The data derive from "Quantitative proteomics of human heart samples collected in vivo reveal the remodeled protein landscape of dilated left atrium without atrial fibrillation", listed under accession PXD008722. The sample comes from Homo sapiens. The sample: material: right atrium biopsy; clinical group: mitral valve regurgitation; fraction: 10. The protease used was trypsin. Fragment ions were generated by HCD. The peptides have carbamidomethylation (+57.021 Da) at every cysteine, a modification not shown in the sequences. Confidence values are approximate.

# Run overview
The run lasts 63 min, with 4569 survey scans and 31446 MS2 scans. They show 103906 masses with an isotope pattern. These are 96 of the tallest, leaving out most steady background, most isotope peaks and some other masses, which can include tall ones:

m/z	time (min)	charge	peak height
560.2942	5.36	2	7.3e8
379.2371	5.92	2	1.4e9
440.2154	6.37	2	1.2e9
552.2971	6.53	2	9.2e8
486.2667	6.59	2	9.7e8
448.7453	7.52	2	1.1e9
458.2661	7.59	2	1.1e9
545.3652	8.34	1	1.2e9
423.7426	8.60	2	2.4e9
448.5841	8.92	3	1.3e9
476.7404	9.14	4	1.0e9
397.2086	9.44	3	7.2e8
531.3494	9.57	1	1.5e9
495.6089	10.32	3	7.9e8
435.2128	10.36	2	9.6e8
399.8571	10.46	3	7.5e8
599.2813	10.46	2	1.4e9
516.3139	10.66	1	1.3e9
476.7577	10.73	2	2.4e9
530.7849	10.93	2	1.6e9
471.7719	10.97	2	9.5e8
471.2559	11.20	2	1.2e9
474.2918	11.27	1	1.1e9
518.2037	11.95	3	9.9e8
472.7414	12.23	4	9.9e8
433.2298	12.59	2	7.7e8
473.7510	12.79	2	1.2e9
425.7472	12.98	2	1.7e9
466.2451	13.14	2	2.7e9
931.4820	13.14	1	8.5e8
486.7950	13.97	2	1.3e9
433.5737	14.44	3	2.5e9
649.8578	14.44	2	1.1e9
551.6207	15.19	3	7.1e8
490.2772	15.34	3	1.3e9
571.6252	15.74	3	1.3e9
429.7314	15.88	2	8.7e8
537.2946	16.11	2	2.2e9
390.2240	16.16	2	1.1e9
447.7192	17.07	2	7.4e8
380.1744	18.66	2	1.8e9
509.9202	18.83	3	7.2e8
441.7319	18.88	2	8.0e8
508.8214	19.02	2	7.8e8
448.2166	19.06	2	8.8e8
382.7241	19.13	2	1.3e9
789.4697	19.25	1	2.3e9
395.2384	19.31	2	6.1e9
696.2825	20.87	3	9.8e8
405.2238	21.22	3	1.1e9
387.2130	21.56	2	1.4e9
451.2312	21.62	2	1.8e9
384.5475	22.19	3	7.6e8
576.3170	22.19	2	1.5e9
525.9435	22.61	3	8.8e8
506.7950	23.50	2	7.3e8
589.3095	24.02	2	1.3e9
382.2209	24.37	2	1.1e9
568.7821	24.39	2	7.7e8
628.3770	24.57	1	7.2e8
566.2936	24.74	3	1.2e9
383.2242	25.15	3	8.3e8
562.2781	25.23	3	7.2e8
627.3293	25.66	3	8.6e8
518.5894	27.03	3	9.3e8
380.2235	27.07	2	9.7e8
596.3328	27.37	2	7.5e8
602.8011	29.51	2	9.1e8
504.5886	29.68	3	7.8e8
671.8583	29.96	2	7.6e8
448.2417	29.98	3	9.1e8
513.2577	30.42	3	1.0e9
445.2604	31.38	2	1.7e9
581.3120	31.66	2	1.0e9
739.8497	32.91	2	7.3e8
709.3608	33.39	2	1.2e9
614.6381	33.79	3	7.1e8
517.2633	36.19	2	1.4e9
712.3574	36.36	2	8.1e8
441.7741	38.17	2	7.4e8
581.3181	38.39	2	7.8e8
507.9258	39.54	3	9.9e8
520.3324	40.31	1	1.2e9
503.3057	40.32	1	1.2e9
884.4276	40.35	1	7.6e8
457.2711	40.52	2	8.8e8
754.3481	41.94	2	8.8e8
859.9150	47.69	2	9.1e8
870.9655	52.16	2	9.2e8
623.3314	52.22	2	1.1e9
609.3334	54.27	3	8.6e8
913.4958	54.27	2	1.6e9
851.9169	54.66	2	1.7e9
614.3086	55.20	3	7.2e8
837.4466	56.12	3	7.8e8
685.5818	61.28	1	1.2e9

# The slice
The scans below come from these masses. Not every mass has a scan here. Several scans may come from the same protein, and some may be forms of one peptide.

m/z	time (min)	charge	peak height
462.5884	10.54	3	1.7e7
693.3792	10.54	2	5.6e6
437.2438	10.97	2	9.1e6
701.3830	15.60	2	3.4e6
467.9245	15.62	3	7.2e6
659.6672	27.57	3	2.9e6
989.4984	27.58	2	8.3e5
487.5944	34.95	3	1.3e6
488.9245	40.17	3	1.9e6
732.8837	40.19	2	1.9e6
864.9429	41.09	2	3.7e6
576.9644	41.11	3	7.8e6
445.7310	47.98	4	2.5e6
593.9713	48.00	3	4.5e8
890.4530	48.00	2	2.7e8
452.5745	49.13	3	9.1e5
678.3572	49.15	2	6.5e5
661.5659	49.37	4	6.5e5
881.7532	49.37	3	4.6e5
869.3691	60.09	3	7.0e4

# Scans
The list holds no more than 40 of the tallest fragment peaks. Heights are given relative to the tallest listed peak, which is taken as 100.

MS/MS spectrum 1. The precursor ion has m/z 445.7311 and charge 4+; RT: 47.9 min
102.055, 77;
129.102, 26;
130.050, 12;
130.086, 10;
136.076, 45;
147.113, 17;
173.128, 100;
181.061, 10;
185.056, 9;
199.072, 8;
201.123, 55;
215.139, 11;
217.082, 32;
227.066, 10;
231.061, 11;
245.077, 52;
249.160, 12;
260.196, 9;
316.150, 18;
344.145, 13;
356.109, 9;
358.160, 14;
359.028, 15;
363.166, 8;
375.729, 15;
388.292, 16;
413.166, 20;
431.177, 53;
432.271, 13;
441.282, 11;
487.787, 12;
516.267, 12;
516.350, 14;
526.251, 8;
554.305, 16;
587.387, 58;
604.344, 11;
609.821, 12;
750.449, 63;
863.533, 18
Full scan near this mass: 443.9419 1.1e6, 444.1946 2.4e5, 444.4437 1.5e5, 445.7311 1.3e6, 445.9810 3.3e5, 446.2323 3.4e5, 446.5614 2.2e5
Match: SIDDLEDELYAQKLK, 0.99
Source protein: Tropomyosin alpha-1 chain (TPM1, P09493)
Ions assigned: 102.055 is E immonium; 129.102 is y1-H2O+; 130.086 is y1-NH3+; 136.076 is Y immonium; 147.113 is y1+; 173.128 is a2+; 201.123 is b2+; 217.082 is int. ED-CO; 227.066 is int. ED-H2O; 231.061 is int. DD; 245.077 is int. ED; 260.196 is y2+; 316.150 is b3+; 344.145 is int. IDD; 358.160 is int. DLE; 363.166 is int. YAQ; 375.729 is y6++; 388.292 is y3+; 413.166 is b4-H2O+; 431.177 is b4+; 432.271 is y7++; 441.282 is int. AQKL; 487.787 is y8-H2O++; 516.350 is y4+; 526.251 is b5-H2O+; 554.305 is y9++; 587.387 is y5+; 609.821 is y10-H2O++; 750.449 is y6+; 863.533 is y7+

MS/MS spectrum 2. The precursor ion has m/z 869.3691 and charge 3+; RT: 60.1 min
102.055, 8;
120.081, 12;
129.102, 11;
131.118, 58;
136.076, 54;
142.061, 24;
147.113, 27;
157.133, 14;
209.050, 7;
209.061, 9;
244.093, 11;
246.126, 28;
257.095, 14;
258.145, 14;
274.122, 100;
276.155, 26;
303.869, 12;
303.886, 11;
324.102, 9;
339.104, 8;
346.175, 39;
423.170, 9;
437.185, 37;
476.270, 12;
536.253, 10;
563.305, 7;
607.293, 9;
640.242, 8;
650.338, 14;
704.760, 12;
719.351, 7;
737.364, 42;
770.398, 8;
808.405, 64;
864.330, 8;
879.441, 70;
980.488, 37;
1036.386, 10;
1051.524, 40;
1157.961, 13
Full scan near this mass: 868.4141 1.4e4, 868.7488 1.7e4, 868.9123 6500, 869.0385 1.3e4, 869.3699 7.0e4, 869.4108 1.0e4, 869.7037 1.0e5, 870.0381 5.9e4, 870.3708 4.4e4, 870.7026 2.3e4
Match: unknown

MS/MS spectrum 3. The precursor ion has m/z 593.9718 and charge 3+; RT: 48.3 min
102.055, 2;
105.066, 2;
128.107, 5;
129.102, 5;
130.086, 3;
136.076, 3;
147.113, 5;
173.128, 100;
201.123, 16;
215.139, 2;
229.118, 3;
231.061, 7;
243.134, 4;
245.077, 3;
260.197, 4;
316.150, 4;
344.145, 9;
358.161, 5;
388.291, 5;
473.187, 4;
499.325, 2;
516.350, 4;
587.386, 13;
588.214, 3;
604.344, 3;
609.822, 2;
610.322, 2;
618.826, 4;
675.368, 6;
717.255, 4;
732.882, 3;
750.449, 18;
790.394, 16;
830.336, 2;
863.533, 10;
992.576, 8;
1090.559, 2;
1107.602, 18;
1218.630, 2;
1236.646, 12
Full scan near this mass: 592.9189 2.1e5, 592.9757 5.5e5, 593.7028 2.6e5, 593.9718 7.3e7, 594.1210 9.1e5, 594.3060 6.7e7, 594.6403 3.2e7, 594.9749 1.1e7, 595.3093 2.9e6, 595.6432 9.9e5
The same neutral mass as scan 1, at another charge and at about the same time. Shared peaks include scan 1's b3+, y1+, y2+, y3+, y4+, y5+, y6+ and y7+.
Match: SIDDLEDELYAQKLK, 0.99
Source protein: Tropomyosin alpha-1 chain (TPM1, P09493)
Ions assigned: 102.055 is E immonium; 129.102 is y1-H2O+; 130.086 is y1-NH3+; 136.076 is Y immonium; 147.113 is y1+; 173.128 is a2+; 201.123 is b2+; 215.139 is int. LE-CO; 229.118 is int. ID; 231.061 is int. DD; 243.134 is int. LE; 245.077 is int. ED; 260.197 is y2+; 316.150 is b3+; 344.145 is int. IDD; 358.161 is int. DLE; 388.291 is y3+; 473.187 is int. DDLE; 499.325 is y4-NH3+; 516.350 is y4+; 587.386 is y5+; 609.822 is y10-H2O++; 610.322 is y10-H2O++ isotope; 618.826 is y10++; 675.368 is y11++; 732.882 is y12++; 750.449 is y6+; 790.394 is y13++; 863.533 is y7+; 992.576 is y8+; 1107.602 is y9+; 1218.630 is y10-H2O+; 1236.646 is y10+

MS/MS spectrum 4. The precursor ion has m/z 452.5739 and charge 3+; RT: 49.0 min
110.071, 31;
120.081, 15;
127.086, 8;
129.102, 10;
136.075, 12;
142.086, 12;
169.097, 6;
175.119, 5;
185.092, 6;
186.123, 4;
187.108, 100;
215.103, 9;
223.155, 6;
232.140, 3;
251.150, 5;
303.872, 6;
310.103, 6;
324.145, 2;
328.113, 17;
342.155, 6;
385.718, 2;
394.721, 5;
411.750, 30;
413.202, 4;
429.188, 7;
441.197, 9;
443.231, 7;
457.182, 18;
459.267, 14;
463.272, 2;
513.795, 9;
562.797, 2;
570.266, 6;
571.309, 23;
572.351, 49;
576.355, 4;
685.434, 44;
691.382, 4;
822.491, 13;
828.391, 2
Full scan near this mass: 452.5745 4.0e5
Match: DVDGFHIINIGR, 0.99
Source protein: Bifunctional methylenetetrahydrofolate dehydrogenase/cyclohydrolase 2, mitochondrial (MTHFD2L, Q9H903)
Ions assigned: 110.071 is H immonium; 120.081 is F immonium; 175.119 is y1+; 187.108 is a2+; 215.103 is b2+; 223.155 is int. HI-CO; 232.140 is y2+; 251.150 is int. HI; 342.155 is int. GFH; 411.750 is y7++; 457.182 is int. DGFH; 459.267 is y4+; 513.795 is y9++; 571.309 is y10++; 572.351 is y5+; 685.434 is y6+; 822.491 is y7+

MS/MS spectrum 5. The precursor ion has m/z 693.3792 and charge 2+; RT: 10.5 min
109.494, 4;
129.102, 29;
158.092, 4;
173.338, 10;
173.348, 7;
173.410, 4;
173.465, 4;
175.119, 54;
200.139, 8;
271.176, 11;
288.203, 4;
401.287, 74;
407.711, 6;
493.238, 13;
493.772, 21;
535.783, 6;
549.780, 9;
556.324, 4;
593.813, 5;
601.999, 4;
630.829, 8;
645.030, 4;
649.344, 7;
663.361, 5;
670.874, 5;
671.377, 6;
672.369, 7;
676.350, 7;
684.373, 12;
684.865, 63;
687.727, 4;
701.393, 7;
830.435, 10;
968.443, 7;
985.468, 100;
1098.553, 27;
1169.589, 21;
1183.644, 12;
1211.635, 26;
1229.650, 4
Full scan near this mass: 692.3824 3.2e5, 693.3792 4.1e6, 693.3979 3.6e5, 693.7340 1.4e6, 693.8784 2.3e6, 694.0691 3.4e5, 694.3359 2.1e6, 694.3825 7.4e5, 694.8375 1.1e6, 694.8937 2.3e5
Match: AKAERENADIIR, 0.99
Source protein: ATPase family AAA domain-containing protein 3A (ATAD3A, Q9NVI7) (or a close relative)
Ions assigned: 158.092 is y1-NH3+; 175.119 is y1+; 200.139 is b2+; 271.176 is b3+; 288.203 is y2+; 401.287 is y3+; 493.238 is b9++; 493.772 is y8++; 549.780 is b10++; 556.324 is b5+; 593.813 is y10++; 649.344 is y11-NH3++; 684.373 is precursor-H2O++; 684.865 is precursor-NH3++; 701.393 is y6+; 830.435 is y7+; 968.443 is b9-NH3+; 985.468 is b9+; 1098.553 is b10+; 1169.589 is y10-NH3+; 1183.644 is a11+; 1211.635 is b11+

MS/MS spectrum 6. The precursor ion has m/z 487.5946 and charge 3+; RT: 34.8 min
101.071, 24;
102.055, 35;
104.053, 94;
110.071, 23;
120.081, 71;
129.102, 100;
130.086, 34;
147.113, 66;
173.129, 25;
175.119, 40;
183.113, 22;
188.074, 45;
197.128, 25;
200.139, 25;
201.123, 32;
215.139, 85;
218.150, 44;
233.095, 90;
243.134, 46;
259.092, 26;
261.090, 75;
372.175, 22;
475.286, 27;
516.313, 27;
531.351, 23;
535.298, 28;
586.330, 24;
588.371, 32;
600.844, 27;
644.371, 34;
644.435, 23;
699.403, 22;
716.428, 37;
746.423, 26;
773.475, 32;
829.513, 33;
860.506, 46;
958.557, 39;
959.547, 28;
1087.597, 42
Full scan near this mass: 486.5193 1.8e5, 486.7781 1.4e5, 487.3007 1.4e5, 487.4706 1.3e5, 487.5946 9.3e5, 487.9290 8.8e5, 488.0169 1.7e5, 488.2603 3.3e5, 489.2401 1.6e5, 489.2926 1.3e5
Match: MELQ(deam)EIQLKEAK, 0.50 or MEIQ(deam)EIQLKEAK, 0.50
The I/L forms fit the peaks equally well.
Source protein: Tropomyosin alpha-1 chain (TPM1, P09493) (or a close relative)
Ions assigned, taking the likeliest candidate: 101.071 is Q immonium; 102.055 is E immonium; 104.053 is M immonium; 129.102 is y1-H2O+; 130.086 is y1-NH3+; 147.113 is y1+; 200.139 is y2-H2O+; 201.123 is y2-NH3+; 215.139 is int. EL-CO; 218.150 is y2+; 233.095 is a2+; 243.134 is int. EL; 259.092 is int. Q(deam)E; 261.090 is b2+; 372.175 is int. ELQ(deam); 475.286 is y4+; 535.298 is y9-H2O++; 588.371 is y5+; 600.844 is y10++; 699.403 is y6-NH3+; 716.428 is y6+; 829.513 is y7+; 958.557 is y8+; 1087.597 is y9+

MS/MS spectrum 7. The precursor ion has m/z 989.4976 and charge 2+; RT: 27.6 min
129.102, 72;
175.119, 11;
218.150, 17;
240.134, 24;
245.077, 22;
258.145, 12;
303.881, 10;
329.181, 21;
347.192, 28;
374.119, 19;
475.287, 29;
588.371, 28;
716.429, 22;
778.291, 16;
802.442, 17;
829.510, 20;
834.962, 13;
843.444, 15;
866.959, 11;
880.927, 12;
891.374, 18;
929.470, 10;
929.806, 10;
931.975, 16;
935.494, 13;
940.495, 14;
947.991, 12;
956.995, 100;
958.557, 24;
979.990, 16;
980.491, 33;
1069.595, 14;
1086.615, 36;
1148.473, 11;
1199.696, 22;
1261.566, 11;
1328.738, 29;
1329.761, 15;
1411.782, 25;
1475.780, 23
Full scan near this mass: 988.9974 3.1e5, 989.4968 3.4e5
Match: DEEKM(ox)ELQEIQLKEAK isolated at M+1, 0.50 or DEEKM(ox)EIQEIQLKEAK isolated at M+1, 0.50
The I/L forms fit the peaks equally well.
Source protein: Tropomyosin alpha-1 chain (TPM1, P09493) (or a close relative)
Ions assigned, taking the likeliest candidate: 129.102 is y1-H2O+; 218.150 is y2+; 240.134 is int. EK-H2O; 245.077 is b2+; 258.145 is int. EK; 329.181 is y3-H2O+; 347.192 is y3+; 374.119 is b3+; 475.287 is y4+; 588.371 is y5+; 716.429 is y6+; 778.291 is b6+; 802.442 is y13++; 829.510 is y7+; 834.962 is y14-CH4SO++; 866.959 is y14++; 891.374 is b7+; 956.995 is precursor-CH4SO++; 958.557 is y8+; 979.990 is precursor-H2O++; 980.491 is precursor-H2O++ isotope; 1069.595 is y9-NH3+; 1086.615 is y9+; 1148.473 is b9+; 1199.696 is y10+; 1261.566 is b10+; 1328.738 is y11+; 1411.782 is y12-CH4SO+; 1475.780 is y12+

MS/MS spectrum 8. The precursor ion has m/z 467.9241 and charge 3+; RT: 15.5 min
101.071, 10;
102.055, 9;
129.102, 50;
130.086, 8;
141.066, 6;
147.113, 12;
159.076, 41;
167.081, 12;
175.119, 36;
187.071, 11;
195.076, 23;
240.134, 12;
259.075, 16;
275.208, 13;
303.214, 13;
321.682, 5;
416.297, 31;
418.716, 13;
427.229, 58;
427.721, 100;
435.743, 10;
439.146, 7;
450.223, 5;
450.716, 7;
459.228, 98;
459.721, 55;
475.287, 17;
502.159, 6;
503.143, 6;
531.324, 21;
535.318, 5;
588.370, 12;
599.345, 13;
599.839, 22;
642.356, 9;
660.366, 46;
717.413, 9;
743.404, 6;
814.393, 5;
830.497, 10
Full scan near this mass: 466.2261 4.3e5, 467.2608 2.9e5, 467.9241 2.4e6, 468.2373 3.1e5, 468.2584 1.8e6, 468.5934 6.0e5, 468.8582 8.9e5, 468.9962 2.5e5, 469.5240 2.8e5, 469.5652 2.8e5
Match: DAQEKLELAEKK, 0.99
Source protein: Tropomyosin alpha-1 chain (TPM1, P09493) (or a close relative)
Ions assigned: 101.071 is Q immonium; 102.055 is E immonium; 129.102 is y1-H2O+; 130.086 is y1-NH3+; 147.113 is y1+; 159.076 is a2+; 187.071 is b2+; 275.208 is y2+; 475.287 is y4+; 535.318 is y9-H2O++; 588.370 is y5+; 599.345 is y10-H2O++; 599.839 is y10-NH3++; 717.413 is y6+; 814.393 is b7+; 830.497 is y7+

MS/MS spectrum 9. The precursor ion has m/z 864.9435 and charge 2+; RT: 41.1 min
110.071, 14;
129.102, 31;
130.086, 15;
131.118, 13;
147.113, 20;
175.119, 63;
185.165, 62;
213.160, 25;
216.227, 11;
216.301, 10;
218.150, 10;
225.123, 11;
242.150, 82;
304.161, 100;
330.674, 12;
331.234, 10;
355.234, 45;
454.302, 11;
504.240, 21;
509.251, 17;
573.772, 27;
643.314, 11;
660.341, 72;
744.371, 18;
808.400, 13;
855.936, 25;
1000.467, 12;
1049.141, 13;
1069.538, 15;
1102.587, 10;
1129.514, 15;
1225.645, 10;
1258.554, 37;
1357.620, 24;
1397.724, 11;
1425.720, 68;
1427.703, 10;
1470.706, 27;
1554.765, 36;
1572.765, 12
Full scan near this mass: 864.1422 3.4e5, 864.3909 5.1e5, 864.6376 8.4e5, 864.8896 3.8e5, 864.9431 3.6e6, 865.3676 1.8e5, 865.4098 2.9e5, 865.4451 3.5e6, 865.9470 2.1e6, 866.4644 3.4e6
Match: IQLVEEELDRAQ(deam)ER, 0.99
Source protein: Tropomyosin alpha-1 chain (TPM1, P09493) (or a close relative)
Ions assigned: 175.119 is y1+; 185.165 is int. LV-CO; 213.160 is int. LV; 225.123 is b2-NH3+; 242.150 is b2+; 304.161 is y2+; 355.234 is b3+; 454.302 is b4+; 504.240 is y4+; 509.251 is y8++; 573.772 is y9++; 643.314 is y5-NH3+; 660.341 is y5+; 744.371 is y12++; 808.400 is y13++; 855.936 is precursor-H2O++; 1000.467 is y8-NH3+; 1069.538 is b9+; 1129.514 is y9-NH3+; 1225.645 is b10+; 1258.554 is y10-NH3+; 1357.620 is y11-NH3+; 1397.724 is a12+; 1425.720 is b12+; 1470.706 is y12-NH3+; 1554.765 is b13+

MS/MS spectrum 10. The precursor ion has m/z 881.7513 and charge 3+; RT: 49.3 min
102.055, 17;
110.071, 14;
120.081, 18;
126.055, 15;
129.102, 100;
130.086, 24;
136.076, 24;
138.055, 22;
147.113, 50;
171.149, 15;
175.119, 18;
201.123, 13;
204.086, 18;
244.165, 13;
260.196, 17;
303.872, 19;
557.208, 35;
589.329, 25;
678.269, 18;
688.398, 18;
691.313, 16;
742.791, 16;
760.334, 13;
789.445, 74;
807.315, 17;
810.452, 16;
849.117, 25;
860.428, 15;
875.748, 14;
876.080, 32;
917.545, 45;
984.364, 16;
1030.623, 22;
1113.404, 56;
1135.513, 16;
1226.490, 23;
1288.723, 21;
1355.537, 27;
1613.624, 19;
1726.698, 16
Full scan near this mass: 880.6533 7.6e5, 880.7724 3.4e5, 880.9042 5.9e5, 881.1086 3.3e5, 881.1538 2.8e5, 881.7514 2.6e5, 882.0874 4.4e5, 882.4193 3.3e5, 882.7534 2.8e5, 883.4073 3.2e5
Match: AELSEGKCAELEEELKTVTNNLK plus a calcium ion in place of two protons (+37.947 Da), site not determined, 0.90
Source protein: Tropomyosin alpha-1 chain (TPM1, P09493)
Ions assigned: 102.055 is E immonium; 129.102 is y1-H2O+; 130.086 is y1-NH3+; 147.113 is y1+; 201.123 is int. LS; 260.196 is y2+; 557.208 is b10++; 589.329 is y5+; 678.269 is b12++; 688.398 is y6+; 742.791 is b13++; 789.445 is y7+; 807.315 is b14++; 875.748 is precursor-H2O+++; 876.080 is precursor-NH3+++; 917.545 is y8+; 984.364 is b9+; 1030.623 is y9+; 1113.404 is b10+; 1135.513 is b20++; 1226.490 is b11+; 1288.723 is y11+; 1355.537 is b12+; 1613.624 is b14+; 1726.698 is b15+

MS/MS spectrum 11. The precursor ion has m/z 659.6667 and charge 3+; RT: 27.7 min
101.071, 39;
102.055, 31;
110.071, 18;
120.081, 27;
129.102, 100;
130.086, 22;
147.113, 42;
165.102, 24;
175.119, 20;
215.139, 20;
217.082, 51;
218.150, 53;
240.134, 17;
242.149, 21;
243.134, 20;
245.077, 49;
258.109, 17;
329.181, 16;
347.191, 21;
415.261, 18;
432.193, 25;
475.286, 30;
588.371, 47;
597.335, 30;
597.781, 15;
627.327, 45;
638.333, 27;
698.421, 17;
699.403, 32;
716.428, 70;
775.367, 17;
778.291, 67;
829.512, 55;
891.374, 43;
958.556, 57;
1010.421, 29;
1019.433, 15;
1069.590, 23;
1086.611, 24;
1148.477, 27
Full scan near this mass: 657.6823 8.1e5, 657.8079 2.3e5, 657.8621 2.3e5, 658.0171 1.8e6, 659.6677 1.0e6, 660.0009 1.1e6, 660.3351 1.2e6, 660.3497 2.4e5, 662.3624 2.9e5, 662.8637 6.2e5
Match: DEEKM(ox)ELQEIQLKEAK, 0.50 or DEEKM(ox)EIQEIQLKEAK, 0.50
The I/L forms fit the peaks equally well.
Source protein: Tropomyosin alpha-1 chain (TPM1, P09493) (or a close relative)
Ions assigned, taking the likeliest candidate: 101.071 is Q immonium; 102.055 is E immonium; 129.102 is y1-H2O+; 130.086 is y1-NH3+; 147.113 is y1+; 215.139 is int. EL-CO; 217.082 is a2+; 218.150 is y2+; 242.149 is int. LQ; 243.134 is int. EL; 245.077 is b2+; 258.109 is int. QE; 329.181 is y3-H2O+; 347.191 is y3+; 415.261 is y7++; 475.286 is y4+; 588.371 is y5+; 638.333 is precursor-CH4SO+++; 698.421 is y6-H2O+; 699.403 is y6-NH3+; 716.428 is y6+; 778.291 is b6+; 829.512 is y7+; 891.374 is b7+; 958.556 is y8+; 1019.433 is b8+; 1069.590 is y9-NH3+; 1086.611 is y9+; 1148.477 is b9+

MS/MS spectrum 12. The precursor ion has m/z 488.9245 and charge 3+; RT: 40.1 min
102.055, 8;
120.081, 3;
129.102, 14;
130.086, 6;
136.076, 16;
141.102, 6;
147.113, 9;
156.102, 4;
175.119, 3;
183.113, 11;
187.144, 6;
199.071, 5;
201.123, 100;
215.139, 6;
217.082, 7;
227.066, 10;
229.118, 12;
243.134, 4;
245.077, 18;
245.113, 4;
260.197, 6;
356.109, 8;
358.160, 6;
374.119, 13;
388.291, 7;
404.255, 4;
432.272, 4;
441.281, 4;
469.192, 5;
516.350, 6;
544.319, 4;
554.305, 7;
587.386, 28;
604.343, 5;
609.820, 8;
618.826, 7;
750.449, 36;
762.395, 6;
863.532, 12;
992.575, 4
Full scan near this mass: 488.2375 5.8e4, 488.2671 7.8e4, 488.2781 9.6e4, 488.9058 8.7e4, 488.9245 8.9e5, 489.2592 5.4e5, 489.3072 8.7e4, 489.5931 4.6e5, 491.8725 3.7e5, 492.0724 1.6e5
Against scan 3, the neutral mass is about 315.14 Da lighter. The peaks in common include scan 3's y2+, y3+, y4+, y5+, y6+, y7+, y8+ and y10++.
Match: DLEDELYAQKLK, 0.99
Source protein: Tropomyosin alpha-1 chain (TPM1, P09493) (or a close relative)
Ions assigned: 102.055 is E immonium; 129.102 is y1-H2O+; 130.086 is y1-NH3+; 136.076 is Y immonium; 147.113 is y1+; 201.123 is a2+; 215.139 is int. LE-CO; 217.082 is int. ED-CO; 227.066 is int. ED-H2O; 229.118 is b2+; 243.134 is int. LE; 245.077 is int. ED; 260.197 is y2+; 356.109 is int. EDE-H2O; 358.160 is b3+; 374.119 is int. EDE; 388.291 is y3+; 432.272 is y7++; 441.281 is int. AQKL; 516.350 is y4+; 554.305 is y9++; 587.386 is y5+; 609.820 is y10-H2O++; 618.826 is y10++; 750.449 is y6+; 863.532 is y7+; 992.575 is y8+

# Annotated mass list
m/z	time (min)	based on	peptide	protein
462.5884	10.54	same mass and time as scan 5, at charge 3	AKAERENADIIR	ATAD3A (or a close relative)
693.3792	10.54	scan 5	AKAERENADIIR	ATAD3A (or a close relative)
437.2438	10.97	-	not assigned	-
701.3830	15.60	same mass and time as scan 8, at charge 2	DAQEKLELAEKK	TPM1 (or a close relative)
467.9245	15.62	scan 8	DAQEKLELAEKK	TPM1 (or a close relative)
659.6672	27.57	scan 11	DEEKM(ox)ELQEIQLKEAK (I or L uncertain)	TPM1 (or a close relative)
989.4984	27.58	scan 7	DEEKM(ox)ELQEIQLKEAK isolated at M+1 (I or L uncertain)	TPM1 (or a close relative)
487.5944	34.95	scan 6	MELQ(deam)EIQLKEAK (I or L uncertain)	TPM1 (or a close relative)
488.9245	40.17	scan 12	DLEDELYAQKLK	TPM1 (or a close relative)
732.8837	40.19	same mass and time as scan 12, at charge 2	DLEDELYAQKLK	TPM1 (or a close relative)
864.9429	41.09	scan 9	IQLVEEELDRAQ(deam)ER	TPM1 (or a close relative)
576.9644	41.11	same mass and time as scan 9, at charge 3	IQLVEEELDRAQ(deam)ER	TPM1 (or a close relative)
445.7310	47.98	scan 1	SIDDLEDELYAQKLK	TPM1
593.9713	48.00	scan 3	SIDDLEDELYAQKLK	TPM1
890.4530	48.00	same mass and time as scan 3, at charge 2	SIDDLEDELYAQKLK	TPM1
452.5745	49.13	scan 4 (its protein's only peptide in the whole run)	DVDGFHIINIGR	MTHFD2L (rests on one peptide)
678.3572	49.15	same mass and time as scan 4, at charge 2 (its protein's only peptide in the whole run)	DVDGFHIINIGR	MTHFD2L (rests on one peptide)
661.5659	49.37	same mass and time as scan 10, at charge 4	AELSEGKCAELEEELKTVTNNLK with a calcium ion in place of two protons (+37.947 Da); the site is not settled	TPM1
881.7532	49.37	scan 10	AELSEGKCAELEEELKTVTNNLK + a calcium ion in place of two protons (+37.947 Da) (site open)	TPM1
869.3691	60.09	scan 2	not assigned	-

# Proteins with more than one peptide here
- Scans 1, 3, 6, 7, 8, 9, 10, 11 and 12: 7 peptides of Tropomyosin alpha-1 chain (TPM1, P09493). These scans cover residues 66-77, 92-105, 137-152, 183-205 and 252-266 of its 284 residues. 5 of the peptides could also come from a close relative.